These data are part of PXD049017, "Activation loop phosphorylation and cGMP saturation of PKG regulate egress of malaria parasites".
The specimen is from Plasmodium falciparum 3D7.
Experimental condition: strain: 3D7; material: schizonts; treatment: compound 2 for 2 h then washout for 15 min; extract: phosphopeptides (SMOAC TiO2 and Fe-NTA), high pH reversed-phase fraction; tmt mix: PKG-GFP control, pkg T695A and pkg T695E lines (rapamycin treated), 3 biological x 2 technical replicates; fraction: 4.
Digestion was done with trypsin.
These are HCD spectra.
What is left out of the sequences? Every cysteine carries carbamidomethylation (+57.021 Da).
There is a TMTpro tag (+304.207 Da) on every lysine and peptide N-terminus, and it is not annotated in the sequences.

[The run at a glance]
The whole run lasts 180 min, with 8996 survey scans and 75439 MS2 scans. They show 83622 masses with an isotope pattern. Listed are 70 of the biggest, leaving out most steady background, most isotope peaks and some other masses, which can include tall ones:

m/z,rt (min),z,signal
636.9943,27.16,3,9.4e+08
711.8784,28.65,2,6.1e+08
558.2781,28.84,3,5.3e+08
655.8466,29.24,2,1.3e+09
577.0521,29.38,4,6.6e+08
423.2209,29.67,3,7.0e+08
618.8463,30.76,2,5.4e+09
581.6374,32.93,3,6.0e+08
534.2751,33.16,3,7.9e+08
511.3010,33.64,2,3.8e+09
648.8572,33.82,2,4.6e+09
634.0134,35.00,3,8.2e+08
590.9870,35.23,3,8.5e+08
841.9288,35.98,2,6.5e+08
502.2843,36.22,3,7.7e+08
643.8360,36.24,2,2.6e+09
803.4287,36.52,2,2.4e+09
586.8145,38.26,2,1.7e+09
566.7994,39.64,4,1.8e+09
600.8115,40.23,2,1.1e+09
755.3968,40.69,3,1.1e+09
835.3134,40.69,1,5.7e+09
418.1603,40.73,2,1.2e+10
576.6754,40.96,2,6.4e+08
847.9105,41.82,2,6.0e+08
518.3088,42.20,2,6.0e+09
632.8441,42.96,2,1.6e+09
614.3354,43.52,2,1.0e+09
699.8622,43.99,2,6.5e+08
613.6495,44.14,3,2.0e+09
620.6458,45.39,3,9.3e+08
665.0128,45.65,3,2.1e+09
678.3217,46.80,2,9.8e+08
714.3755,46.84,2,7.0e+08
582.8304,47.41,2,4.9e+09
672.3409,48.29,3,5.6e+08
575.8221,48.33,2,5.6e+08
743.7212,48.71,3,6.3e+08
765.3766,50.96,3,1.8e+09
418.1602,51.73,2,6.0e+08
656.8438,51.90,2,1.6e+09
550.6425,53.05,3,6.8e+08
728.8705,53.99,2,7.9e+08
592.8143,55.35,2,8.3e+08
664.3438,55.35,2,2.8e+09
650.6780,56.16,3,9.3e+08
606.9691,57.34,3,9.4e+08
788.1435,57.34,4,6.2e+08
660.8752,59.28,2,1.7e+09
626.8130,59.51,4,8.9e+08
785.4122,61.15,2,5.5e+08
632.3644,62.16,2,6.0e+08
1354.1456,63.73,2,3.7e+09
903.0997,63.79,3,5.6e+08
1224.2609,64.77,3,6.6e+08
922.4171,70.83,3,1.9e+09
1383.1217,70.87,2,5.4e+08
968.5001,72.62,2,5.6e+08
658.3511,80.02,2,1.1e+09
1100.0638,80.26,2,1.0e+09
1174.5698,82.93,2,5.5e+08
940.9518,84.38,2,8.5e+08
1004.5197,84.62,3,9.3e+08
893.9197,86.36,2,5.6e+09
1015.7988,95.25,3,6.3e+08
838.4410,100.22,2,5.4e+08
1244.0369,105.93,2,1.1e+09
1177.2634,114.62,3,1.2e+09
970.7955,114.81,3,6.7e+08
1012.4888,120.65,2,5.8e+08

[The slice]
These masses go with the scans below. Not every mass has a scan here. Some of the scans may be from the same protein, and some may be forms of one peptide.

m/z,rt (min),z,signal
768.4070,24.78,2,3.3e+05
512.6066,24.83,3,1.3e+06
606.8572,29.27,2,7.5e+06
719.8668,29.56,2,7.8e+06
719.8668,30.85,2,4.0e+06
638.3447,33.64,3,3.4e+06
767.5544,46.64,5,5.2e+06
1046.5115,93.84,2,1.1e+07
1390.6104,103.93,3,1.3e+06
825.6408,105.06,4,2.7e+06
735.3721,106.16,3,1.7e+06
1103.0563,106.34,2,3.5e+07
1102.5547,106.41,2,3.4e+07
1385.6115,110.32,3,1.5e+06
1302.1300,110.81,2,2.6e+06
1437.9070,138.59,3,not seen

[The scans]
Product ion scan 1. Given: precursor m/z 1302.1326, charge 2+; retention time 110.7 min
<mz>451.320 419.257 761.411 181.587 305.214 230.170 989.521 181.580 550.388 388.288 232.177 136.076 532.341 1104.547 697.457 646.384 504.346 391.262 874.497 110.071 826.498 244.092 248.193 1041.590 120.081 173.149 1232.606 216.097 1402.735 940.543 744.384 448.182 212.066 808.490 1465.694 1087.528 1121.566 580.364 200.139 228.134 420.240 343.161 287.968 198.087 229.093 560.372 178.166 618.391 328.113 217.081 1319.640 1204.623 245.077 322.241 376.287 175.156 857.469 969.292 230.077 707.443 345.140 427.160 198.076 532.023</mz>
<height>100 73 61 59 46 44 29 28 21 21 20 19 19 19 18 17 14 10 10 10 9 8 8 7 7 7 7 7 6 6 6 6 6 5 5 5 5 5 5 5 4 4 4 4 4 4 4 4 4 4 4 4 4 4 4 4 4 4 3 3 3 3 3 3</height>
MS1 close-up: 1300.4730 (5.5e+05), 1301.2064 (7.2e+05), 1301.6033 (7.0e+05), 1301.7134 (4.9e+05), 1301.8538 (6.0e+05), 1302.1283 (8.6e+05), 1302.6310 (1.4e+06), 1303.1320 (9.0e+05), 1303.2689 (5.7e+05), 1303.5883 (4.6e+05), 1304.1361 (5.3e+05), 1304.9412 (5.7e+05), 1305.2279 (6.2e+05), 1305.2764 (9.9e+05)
Ion assignments:
| m/z | ion |
|---|---|
| 120.08 | immonium F |
| 136.08 | immonium Y |
| 198.09 | internal-QS-18 |
| 200.14 | internal-LN-28 |
| 216.10 | internal-QS |
| 228.13 | internal-LN |
| 230.08 | internal-ND |
| 244.09 | internal-DQ |
| 305.21 | whole tag |
| 343.16 | internal-LND |
| 345.14 | internal-TNE |
| 391.26 | a1 |
| 419.26 | b1 |
| 451.32 | y1 |
| 504.35 | a2 |
| 532.34 | b2 |
| 550.39 | y2 |
| 618.39 | a3 |
| 646.38 | b3 |
| 697.46 | y3 |
| 744.38 | b4-17 |
| 761.41 | b4 |
| 808.49 | y4-18 |
| 826.50 | y4 |
| 857.47 | b5-17 |
| 874.50 | b5 |
| 940.54 | y5 |
| 989.52 | b6 |
| 1041.59 | y6 |
| 1087.53 | b7-17 |
| 1104.55 | b7 |
| 1232.61 | b8 |
| 1319.64 | b9 |
Proposed peptide: NLNDLDDQSY[+79.9663]TNEFVK
Probability correct: 75%
Next best: NLNDLDDQS[+79.9663]YTNEFVK (15%); NLNDLDDQSYT[+79.9663]NEFVK (10%)
Protein: Uncharacterized protein (PF3D7_1343100, Q8IDQ8)

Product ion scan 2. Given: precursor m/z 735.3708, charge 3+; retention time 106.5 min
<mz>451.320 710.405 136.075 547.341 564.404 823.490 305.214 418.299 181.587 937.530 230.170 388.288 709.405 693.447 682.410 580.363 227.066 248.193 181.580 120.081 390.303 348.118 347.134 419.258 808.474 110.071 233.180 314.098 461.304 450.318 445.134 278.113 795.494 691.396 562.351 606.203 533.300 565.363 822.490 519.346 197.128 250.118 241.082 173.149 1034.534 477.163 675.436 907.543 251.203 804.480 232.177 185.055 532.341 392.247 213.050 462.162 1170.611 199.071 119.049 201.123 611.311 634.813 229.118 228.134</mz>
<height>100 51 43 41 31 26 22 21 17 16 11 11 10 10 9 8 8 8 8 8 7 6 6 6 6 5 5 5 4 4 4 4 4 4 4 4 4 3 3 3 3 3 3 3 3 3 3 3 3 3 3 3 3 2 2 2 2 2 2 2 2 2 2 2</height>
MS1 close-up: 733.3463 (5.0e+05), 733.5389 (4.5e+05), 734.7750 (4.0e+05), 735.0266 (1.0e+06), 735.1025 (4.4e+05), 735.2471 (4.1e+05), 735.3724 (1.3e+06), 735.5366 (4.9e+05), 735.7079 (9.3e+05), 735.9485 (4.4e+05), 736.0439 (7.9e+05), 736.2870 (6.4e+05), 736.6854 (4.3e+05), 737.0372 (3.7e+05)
Ion assignments:
| m/z | ion |
|---|---|
| 136.08 | immonium Y |
| 228.13 | internal-IN |
| 250.12 | internal-NY-28 |
| 278.11 | internal-NY |
| 305.21 | whole tag |
| 390.30 | a1 |
| 418.30 | b1 |
| 451.32 | y1 |
| 519.35 | a2 |
| 547.34 | b2 |
| 564.40 | y2 |
| 675.44 | y3-18 |
| 682.41 | a3 |
| 693.45 | y3 |
| 710.41 | b3 |
| 795.49 | a4 |
| 804.48 | y4-18 |
| 822.49 | y4 |
| 823.49 | b4 |
| 937.53 | b5 |
Proposed peptide: IEYINYS[+79.9663]DEEIK
Probability correct: 65%
Next best: IEYINY[+79.9663]SDEEIK (30%)
Protein: Cytochrome b5, putative (PF3D7_1232300, Q8I599)

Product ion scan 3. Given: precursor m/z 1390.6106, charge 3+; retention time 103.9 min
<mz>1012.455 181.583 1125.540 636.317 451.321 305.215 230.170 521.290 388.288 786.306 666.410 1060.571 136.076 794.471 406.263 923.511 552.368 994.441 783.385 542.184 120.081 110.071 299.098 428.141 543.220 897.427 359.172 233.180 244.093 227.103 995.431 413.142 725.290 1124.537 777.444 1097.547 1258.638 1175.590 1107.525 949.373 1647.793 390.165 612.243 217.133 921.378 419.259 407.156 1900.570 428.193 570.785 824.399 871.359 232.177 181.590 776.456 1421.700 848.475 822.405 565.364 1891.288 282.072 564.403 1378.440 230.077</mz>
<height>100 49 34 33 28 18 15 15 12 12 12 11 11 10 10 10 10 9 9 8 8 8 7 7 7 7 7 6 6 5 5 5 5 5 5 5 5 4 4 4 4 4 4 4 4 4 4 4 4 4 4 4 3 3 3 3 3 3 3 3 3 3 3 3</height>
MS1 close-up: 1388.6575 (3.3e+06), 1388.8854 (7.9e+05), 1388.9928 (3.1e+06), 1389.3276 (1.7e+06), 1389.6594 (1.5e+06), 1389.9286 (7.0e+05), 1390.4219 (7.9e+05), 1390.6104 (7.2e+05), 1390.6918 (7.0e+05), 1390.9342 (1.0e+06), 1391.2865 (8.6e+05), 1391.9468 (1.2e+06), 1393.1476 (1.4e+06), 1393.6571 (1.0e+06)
Ion assignments:
| m/z | ion |
|---|---|
| 110.07 | immonium H |
| 120.08 | immonium F |
| 136.08 | immonium Y |
| 227.10 | internal-PE |
| 230.08 | internal-ND |
| 244.09 | internal-NE |
| 305.22 | whole tag |
| 359.17 | internal-PFN |
| 390.17 | internal-PEY |
| 406.26 | b1 |
| 407.16 | internal-NEY |
| 451.32 | y1 |
| 521.29 | b2 |
| 552.37 | y2 |
| 636.32 | b3 |
| 666.41 | y3 |
| 776.46 | y4-18 |
| 777.44 | y4-17 |
| 783.39 | b4 |
| 794.47 | y4 |
| 897.43 | b5 |
| 923.51 | y5 |
| 994.44 | b6-18 |
| 995.43 | b6-17 |
| 1012.46 | b6 |
| 1060.57 | y6 |
| 1097.55 | a7 |
| 1107.53 | b7-18 |
| 1125.54 | b7 |
| 1175.59 | y7 |
| 1258.64 | y8-64 |
| 1421.70 | y9-64 |
| 1647.79 | y11-64 |
Proposed peptide: TDDFNDIPFNSDNEYISS[+79.9663]PEYM[+15.9949]DHEQNTK
Probability correct: 45%
Next best: TDDFNDIPFNS[+79.9663]DNEYISSPEYM[+15.9949]DHEQNTK (20%); TDDFNDIPFNSDNEYIS[+79.9663]SPEYM[+15.9949]DHEQNTK (20%)
Protein: Uncharacterized protein (PF3D7_1343100, Q8IDQ8)

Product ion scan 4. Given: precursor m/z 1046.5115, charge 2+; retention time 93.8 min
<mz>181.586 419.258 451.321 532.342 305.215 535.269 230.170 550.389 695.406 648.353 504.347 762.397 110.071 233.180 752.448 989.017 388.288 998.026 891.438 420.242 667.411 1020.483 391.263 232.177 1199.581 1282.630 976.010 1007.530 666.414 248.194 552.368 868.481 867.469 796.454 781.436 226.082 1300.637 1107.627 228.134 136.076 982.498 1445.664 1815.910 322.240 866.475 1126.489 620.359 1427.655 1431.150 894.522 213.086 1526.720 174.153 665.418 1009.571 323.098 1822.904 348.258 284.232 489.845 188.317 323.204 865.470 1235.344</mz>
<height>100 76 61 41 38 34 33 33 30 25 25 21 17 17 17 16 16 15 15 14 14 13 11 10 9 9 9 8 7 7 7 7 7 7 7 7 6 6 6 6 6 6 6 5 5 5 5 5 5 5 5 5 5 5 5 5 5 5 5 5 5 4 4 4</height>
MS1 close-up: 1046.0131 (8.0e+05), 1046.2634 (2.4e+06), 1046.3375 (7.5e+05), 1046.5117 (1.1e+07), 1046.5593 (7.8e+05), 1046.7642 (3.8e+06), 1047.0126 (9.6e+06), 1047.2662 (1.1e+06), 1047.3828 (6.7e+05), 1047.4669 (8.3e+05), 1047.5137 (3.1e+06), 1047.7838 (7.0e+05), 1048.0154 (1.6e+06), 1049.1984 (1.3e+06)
Ion assignments:
| m/z | ion |
|---|---|
| 136.08 | immonium Y |
| 305.22 | whole tag |
| 391.26 | a1 |
| 419.26 | b1 |
| 451.32 | y1 |
| 504.35 | a2 |
| 532.34 | b2 |
| 550.39 | y2 |
| 665.42 | y3 |
| 667.41 | a3 |
| 695.41 | b3 |
| 752.45 | y4 |
| 796.45 | b4 |
| 865.47 | b5-98 |
| 867.47 | y5 |
| 982.50 | y6 |
Proposed peptide: NIYTS[+79.9663]FDDSDVK
Probability correct: 95%
Protein: Uncharacterized protein (PF3D7_1343100, Q8IDQ8)

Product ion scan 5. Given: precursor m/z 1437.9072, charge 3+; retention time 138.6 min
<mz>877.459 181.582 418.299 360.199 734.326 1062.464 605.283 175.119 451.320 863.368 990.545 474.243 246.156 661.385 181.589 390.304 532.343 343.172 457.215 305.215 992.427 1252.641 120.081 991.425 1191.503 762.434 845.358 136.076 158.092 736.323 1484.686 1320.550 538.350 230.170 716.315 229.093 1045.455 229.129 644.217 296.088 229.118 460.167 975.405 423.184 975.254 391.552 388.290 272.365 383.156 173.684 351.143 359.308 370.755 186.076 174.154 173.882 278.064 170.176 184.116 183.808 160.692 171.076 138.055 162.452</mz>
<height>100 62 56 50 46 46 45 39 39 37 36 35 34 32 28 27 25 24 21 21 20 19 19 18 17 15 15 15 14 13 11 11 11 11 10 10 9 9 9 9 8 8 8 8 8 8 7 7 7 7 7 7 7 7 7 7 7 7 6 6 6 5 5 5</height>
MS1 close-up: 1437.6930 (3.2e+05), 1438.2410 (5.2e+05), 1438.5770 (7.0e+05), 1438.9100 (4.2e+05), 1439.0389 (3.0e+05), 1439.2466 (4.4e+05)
Ion assignments: no assignments
Proposed peptide: none found

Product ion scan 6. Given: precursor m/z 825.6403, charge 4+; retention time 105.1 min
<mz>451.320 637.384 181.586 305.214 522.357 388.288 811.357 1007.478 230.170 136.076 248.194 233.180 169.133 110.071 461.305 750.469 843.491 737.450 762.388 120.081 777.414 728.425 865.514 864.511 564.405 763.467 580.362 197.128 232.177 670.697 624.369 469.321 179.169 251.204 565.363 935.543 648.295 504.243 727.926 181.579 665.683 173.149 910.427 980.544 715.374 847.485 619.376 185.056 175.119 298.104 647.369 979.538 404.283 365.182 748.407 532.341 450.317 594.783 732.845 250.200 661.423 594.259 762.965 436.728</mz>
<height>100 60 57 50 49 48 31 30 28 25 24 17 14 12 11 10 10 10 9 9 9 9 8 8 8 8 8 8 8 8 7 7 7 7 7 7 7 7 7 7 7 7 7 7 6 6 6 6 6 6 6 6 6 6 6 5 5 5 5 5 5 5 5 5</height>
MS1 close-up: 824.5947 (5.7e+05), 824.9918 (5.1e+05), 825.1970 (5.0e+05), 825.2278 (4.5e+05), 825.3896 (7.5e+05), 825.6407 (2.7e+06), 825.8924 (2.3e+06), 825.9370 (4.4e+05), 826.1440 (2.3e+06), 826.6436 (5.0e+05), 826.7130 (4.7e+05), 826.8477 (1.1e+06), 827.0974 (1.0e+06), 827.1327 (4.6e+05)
Ion assignments: no assignments
Proposed peptide: not identified

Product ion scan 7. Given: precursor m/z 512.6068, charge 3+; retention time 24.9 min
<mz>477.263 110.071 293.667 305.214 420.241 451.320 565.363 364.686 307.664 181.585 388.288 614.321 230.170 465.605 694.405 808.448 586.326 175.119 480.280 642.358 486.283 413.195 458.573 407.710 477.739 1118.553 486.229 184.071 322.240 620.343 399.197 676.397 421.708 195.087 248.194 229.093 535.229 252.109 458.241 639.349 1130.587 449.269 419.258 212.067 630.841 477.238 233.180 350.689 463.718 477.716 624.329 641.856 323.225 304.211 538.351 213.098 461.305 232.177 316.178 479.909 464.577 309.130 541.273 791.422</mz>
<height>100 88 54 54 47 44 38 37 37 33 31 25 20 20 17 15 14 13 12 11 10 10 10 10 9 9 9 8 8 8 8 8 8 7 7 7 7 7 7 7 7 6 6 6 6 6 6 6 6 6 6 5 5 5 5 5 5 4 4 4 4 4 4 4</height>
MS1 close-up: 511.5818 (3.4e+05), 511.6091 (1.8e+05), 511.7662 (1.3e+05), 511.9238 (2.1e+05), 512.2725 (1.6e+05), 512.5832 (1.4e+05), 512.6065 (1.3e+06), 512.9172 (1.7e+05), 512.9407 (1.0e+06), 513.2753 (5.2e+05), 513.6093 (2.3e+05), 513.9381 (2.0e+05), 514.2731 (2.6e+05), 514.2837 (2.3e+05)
Ion assignments:
| m/z | ion |
|---|---|
| 110.07 | immonium H |
| 195.09 | internal-HG |
| 229.09 | internal-NN |
| 305.21 | whole tag |
| 307.66 | b3^2+ |
| 309.13 | internal-HGN |
| 364.69 | b4^2+ |
| 413.20 | b5-17^2+ |
| 420.24 | b1 |
| 421.71 | b5^2+ |
| 451.32 | y1 |
| 477.72 | b6-17^2+ |
| 486.23 | b6^2+ |
| 565.36 | y2 |
| 586.33 | a3 |
| 614.32 | b3 |
| 676.40 | y3-18 |
| 694.41 | y3 |
| 791.42 | y4-17 |
| 808.45 | y4 |
Proposed peptide: DHGNNENK
Probability correct: 95%
Protein: E2F-associated phosphoprotein, putative (PF3D7_0217700, Q8I657)

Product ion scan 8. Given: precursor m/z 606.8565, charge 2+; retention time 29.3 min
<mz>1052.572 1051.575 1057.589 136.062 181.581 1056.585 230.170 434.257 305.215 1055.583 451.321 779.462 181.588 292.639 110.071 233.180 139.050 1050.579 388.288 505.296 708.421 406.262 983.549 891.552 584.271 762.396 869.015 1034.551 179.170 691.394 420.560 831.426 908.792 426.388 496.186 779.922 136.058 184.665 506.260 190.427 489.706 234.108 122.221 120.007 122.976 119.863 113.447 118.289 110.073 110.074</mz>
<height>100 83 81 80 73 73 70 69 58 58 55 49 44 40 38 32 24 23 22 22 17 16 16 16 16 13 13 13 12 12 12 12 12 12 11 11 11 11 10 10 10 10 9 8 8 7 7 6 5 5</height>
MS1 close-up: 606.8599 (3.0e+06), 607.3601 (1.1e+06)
Ion assignments: no assignments
Proposed peptide: no reliable match

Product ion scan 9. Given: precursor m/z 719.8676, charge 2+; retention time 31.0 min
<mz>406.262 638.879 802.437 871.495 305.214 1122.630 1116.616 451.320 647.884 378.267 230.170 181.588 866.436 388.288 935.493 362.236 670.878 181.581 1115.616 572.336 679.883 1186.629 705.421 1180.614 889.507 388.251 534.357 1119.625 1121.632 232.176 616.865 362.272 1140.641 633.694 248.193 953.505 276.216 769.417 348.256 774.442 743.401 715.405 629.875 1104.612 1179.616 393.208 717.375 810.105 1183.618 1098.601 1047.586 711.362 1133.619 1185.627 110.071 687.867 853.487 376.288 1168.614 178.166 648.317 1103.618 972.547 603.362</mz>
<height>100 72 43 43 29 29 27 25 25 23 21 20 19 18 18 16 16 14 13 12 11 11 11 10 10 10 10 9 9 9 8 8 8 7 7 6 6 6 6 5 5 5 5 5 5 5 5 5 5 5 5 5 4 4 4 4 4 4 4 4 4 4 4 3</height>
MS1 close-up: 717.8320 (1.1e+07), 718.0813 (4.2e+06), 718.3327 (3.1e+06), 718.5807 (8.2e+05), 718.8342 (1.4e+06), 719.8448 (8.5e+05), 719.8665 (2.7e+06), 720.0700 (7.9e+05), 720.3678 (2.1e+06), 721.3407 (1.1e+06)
Ion assignments:
| m/z | ion |
|---|---|
| 305.21 | whole tag |
| 378.27 | a1 |
| 406.26 | b1 |
| 451.32 | y1 |
| 534.36 | y2-64 |
| 572.34 | b3-98 |
| 670.88 | precursor-98^2+ |
| 687.87 | precursor-64^2+ |
| 705.42 | y4-64 |
| 711.36 | precursor-17^2+ |
| 743.40 | b5-98 |
| 769.42 | y4 |
| 935.49 | y6-98 |
Proposed peptide: TPS[+79.9663]GNM[+15.9949]K
Probability correct: 95%
Protein: Uncharacterized protein (PF3D7_1343100, Q8IDQ8)

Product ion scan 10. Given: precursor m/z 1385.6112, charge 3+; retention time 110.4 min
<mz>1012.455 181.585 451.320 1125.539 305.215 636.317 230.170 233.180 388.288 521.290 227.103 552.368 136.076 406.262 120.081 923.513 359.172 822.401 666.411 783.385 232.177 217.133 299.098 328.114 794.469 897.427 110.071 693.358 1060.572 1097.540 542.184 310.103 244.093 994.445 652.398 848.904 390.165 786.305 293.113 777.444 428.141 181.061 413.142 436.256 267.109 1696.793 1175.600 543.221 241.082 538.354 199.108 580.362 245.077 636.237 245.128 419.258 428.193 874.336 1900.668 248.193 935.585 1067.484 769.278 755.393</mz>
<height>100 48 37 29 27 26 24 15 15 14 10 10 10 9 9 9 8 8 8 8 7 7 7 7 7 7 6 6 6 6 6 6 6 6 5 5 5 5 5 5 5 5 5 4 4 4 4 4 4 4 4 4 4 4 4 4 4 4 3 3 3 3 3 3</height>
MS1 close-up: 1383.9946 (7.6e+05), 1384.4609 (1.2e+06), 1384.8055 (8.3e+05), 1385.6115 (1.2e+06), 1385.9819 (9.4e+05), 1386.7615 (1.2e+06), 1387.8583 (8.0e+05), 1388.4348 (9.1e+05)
Ion assignments:
| m/z | ion |
|---|---|
| 110.07 | immonium H |
| 120.08 | immonium F |
| 136.08 | immonium Y |
| 199.11 | internal-PE-28 |
| 217.13 | internal-PF-28 |
| 227.10 | internal-PE |
| 244.09 | internal-NE |
| 245.13 | internal-PF |
| 267.11 | internal-HE |
| 293.11 | internal-EY |
| 305.22 | whole tag |
| 359.17 | internal-PFN |
| 390.17 | internal-PEY |
| 406.26 | b1 |
| 451.32 | y1 |
| 521.29 | b2 |
| 552.37 | y2 |
| 636.24 | internal-PEYMD |
| 636.32 | b3 |
| 666.41 | y3 |
| 755.39 | a4 |
| 777.44 | y4-17 |
| 783.39 | b4 |
| 794.47 | y4 |
| 897.43 | b5 |
| 923.51 | y5 |
| 994.45 | b6-18 |
| 1012.46 | b6 |
| 1060.57 | y6 |
| 1097.54 | a7 |
| 1125.54 | b7 |
| 1175.60 | y7 |
Proposed peptide: TDDFNDIPFNSDNEYISS[+79.9663]PEYMDHEQNTK via the M+1 peak
Probability correct: 40%
Next best: TDDFNDIPFNSDNEYIS[+79.9663]SPEYMDHEQNTK via the M+1 peak (20%); TDDFNDIPFNS[+79.9663]DNEYISSPEYMDHEQNTK via the M+1 peak (20%)
Protein: Uncharacterized protein (PF3D7_1343100, Q8IDQ8)

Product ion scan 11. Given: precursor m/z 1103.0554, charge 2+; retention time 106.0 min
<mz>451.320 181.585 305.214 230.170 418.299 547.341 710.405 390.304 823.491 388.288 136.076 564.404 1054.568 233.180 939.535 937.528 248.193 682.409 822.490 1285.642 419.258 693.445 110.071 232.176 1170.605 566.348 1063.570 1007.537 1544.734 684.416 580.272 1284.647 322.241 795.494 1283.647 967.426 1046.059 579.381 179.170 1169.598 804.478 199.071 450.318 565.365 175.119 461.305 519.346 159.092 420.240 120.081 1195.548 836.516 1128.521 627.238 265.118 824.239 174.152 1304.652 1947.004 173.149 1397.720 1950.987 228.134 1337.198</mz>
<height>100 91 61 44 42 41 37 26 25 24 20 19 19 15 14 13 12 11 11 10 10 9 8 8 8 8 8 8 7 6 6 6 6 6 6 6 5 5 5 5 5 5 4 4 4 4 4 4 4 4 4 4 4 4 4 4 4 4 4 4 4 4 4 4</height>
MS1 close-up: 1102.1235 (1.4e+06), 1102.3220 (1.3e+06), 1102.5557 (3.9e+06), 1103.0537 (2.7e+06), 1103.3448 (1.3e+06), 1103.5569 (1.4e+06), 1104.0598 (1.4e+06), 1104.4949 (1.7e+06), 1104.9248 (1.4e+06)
Ion assignments:
| m/z | ion |
|---|---|
| 136.08 | immonium Y |
| 228.13 | internal-IN |
| 305.21 | whole tag |
| 390.30 | a1 |
| 418.30 | b1 |
| 451.32 | y1 |
| 519.35 | a2 |
| 547.34 | b2 |
| 564.40 | y2 |
| 682.41 | a3 |
| 693.45 | y3 |
| 710.41 | b3 |
| 795.49 | a4 |
| 804.48 | y4-18 |
| 822.49 | y4 |
| 823.49 | b4 |
| 937.53 | b5 |
| 1283.65 | y8-98 |
| 1284.65 | b8-98 |
| 1285.64 | b8-98 iso1 |
Proposed peptide: IEYINYS[+79.9663]DEEIK via the M+1 peak
Probability correct: 98%
Protein: Cytochrome b5, putative (PF3D7_1232300, Q8I599)

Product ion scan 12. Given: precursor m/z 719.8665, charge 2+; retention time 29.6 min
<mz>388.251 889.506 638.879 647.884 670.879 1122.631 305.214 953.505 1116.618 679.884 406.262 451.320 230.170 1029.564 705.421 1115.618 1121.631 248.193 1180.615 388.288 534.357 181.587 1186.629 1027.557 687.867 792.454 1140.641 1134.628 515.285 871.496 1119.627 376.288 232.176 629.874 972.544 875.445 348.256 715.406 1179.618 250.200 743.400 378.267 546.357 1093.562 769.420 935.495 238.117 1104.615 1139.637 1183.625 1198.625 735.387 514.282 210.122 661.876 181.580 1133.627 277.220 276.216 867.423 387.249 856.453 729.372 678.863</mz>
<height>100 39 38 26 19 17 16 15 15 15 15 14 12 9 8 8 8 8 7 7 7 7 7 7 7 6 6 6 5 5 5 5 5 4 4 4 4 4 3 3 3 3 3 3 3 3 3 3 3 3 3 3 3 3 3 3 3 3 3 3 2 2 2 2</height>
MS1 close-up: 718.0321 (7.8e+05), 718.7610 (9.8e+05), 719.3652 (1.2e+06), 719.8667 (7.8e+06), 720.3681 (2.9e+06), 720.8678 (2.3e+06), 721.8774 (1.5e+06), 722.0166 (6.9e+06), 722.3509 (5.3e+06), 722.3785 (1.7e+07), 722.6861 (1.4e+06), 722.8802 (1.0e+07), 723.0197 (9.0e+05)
Ion assignments:
| m/z | ion |
|---|---|
| 305.21 | whole tag |
| 451.32 | y1 |
| 534.36 | y2-64 |
| 670.88 | precursor-98^2+ |
| 687.87 | precursor-64^2+ |
| 705.42 | y4-64 |
| 743.40 | b5-98 |
| 769.42 | y4 |
| 792.45 | y5-64 |
| 856.45 | y5 |
| 889.51 | y6-64 |
| 935.50 | y6-18 |
| 953.51 | y6 |
Proposed peptide: T[+79.9663]PSGNM[+15.9949]K
Probability correct: 90%
Protein: Uncharacterized protein (PF3D7_1343100, Q8IDQ8)

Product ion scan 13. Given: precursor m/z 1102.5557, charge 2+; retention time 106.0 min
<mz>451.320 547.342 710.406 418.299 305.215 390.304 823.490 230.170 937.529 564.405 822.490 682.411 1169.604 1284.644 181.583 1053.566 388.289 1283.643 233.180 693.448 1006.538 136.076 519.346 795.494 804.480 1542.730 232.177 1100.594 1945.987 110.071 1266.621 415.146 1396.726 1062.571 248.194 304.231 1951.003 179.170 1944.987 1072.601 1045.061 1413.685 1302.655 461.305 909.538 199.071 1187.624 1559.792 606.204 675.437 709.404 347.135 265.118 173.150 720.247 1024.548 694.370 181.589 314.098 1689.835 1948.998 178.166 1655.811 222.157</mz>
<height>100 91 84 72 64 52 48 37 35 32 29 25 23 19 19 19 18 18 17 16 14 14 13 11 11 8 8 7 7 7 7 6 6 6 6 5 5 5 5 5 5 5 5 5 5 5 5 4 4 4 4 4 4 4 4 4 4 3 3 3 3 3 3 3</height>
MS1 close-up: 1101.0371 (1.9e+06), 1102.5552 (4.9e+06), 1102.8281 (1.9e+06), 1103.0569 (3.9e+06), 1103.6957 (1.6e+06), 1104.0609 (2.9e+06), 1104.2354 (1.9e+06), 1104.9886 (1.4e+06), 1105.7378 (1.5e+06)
Ion assignments:
| m/z | ion |
|---|---|
| 136.08 | immonium Y |
| 305.22 | whole tag |
| 390.30 | a1 |
| 418.30 | b1 |
| 451.32 | y1 |
| 519.35 | a2 |
| 547.34 | b2 |
| 564.41 | y2 |
| 675.44 | y3-18 |
| 682.41 | a3 |
| 693.45 | y3 |
| 710.41 | b3 |
| 795.49 | a4 |
| 804.48 | y4-18 |
| 822.49 | y4 |
| 823.49 | b4 |
| 909.54 | a5 |
| 937.53 | b5 |
| 1006.54 | y6-98 |
| 1053.57 | precursor-98^2+ |
| 1072.60 | a6 |
| 1100.59 | b6 |
| 1283.64 | y8-98 |
| 1284.64 | b8-98 |
| 1396.73 | y9-98 |
| 1413.69 | b9-98 |
| 1542.73 | b10-98 |
| 1559.79 | y10-98 |
| 1655.81 | b11-98 |
Proposed peptide: IEYINYS[+79.9663]DEEIK
Probability correct: 99%
Protein: Cytochrome b5, putative (PF3D7_1232300, Q8I599)

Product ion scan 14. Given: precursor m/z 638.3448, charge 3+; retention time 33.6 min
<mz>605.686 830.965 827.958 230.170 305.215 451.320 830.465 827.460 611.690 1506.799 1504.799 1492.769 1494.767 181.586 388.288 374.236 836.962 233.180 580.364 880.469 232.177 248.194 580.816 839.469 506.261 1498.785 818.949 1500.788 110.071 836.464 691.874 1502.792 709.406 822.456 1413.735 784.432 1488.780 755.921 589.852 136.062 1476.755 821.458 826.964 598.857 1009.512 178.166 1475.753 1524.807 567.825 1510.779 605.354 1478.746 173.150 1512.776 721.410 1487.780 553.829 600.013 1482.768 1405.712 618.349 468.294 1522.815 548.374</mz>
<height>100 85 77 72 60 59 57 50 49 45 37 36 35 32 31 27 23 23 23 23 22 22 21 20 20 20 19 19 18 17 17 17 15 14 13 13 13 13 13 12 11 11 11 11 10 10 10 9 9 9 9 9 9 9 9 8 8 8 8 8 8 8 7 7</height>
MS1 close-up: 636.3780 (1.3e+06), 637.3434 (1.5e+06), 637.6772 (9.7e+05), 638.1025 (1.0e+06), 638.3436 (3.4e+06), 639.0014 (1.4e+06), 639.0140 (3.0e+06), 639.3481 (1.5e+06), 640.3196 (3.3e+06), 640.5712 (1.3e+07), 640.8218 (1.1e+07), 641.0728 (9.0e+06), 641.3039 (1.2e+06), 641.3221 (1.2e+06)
Ion assignments:
| m/z | ion |
|---|---|
| 305.22 | whole tag |
| 451.32 | y1 |
| 468.29 | b3-98^2+ |
| 553.83 | b5-98^2+ |
| 580.36 | y2 |
| 605.69 | precursor-98^3+ |
| 618.35 | b6-98^2+ |
| 709.41 | y3 |
| 721.41 | y7^2+ |
| 880.47 | y5 |
| 1009.51 | y6 |
Proposed peptide: S[+79.9663]KEGNEEK
Probability correct: 98%
Protein: Pre-rRNA-processing protein ESF2, putative (PF3D7_0720100, Q8IBQ1)

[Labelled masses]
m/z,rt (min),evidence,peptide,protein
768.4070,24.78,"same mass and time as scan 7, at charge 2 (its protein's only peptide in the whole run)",DHGNNENK,"E2F-associated phosphoprotein, putative (Q8I657) (rests on one peptide)"
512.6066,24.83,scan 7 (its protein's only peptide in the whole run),DHGNNENK,"E2F-associated phosphoprotein, putative (Q8I657) (rests on one peptide)"
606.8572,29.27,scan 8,unlabelled,-
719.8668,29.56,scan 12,T[+79.9663]PSGNM[+15.9949]K,Uncharacterized protein (Q8IDQ8)
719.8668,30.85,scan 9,TPS[+79.9663]GNM[+15.9949]K,Uncharacterized protein (Q8IDQ8)
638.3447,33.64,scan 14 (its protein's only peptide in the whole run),S[+79.9663]KEGNEEK,"Pre-rRNA-processing protein ESF2, putative (Q8IBQ1) (rests on one peptide)"
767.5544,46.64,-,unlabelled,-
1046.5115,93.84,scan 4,NIYTS[+79.9663]FDDSDVK,Uncharacterized protein (Q8IDQ8)
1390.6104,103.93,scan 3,TDDFNDIPFNSDNEYISS[+79.9663]PEYM[+15.9949]DHEQNTK (site uncertain),Uncharacterized protein (Q8IDQ8)
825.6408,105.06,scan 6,unlabelled,-
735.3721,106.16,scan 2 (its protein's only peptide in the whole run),IEYINYS[+79.9663]DEEIK (site uncertain),"Cytochrome b5, putative (Q8I599) (rests on one peptide)"
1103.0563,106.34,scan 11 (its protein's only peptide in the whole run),IEYINYS[+79.9663]DEEIK via the M+1 peak,"Cytochrome b5, putative (Q8I599) (rests on one peptide)"
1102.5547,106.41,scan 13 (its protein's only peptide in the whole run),IEYINYS[+79.9663]DEEIK,"Cytochrome b5, putative (Q8I599) (rests on one peptide)"
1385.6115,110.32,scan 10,TDDFNDIPFNSDNEYISS[+79.9663]PEYMDHEQNTK via the M+1 peak (site uncertain),Uncharacterized protein (Q8IDQ8)
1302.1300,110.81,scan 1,NLNDLDDQSY[+79.9663]TNEFVK (site uncertain),Uncharacterized protein (Q8IDQ8)
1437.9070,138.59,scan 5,unlabelled,-

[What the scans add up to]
- Scans 1, 3, 4, 9, 10 and 12: 4 peptides of Uncharacterized protein (PF3D7_1343100, Q8IDQ8). These scans cover residues 36-51, 104-115, 123-129 and 250-278 of its 315 residues.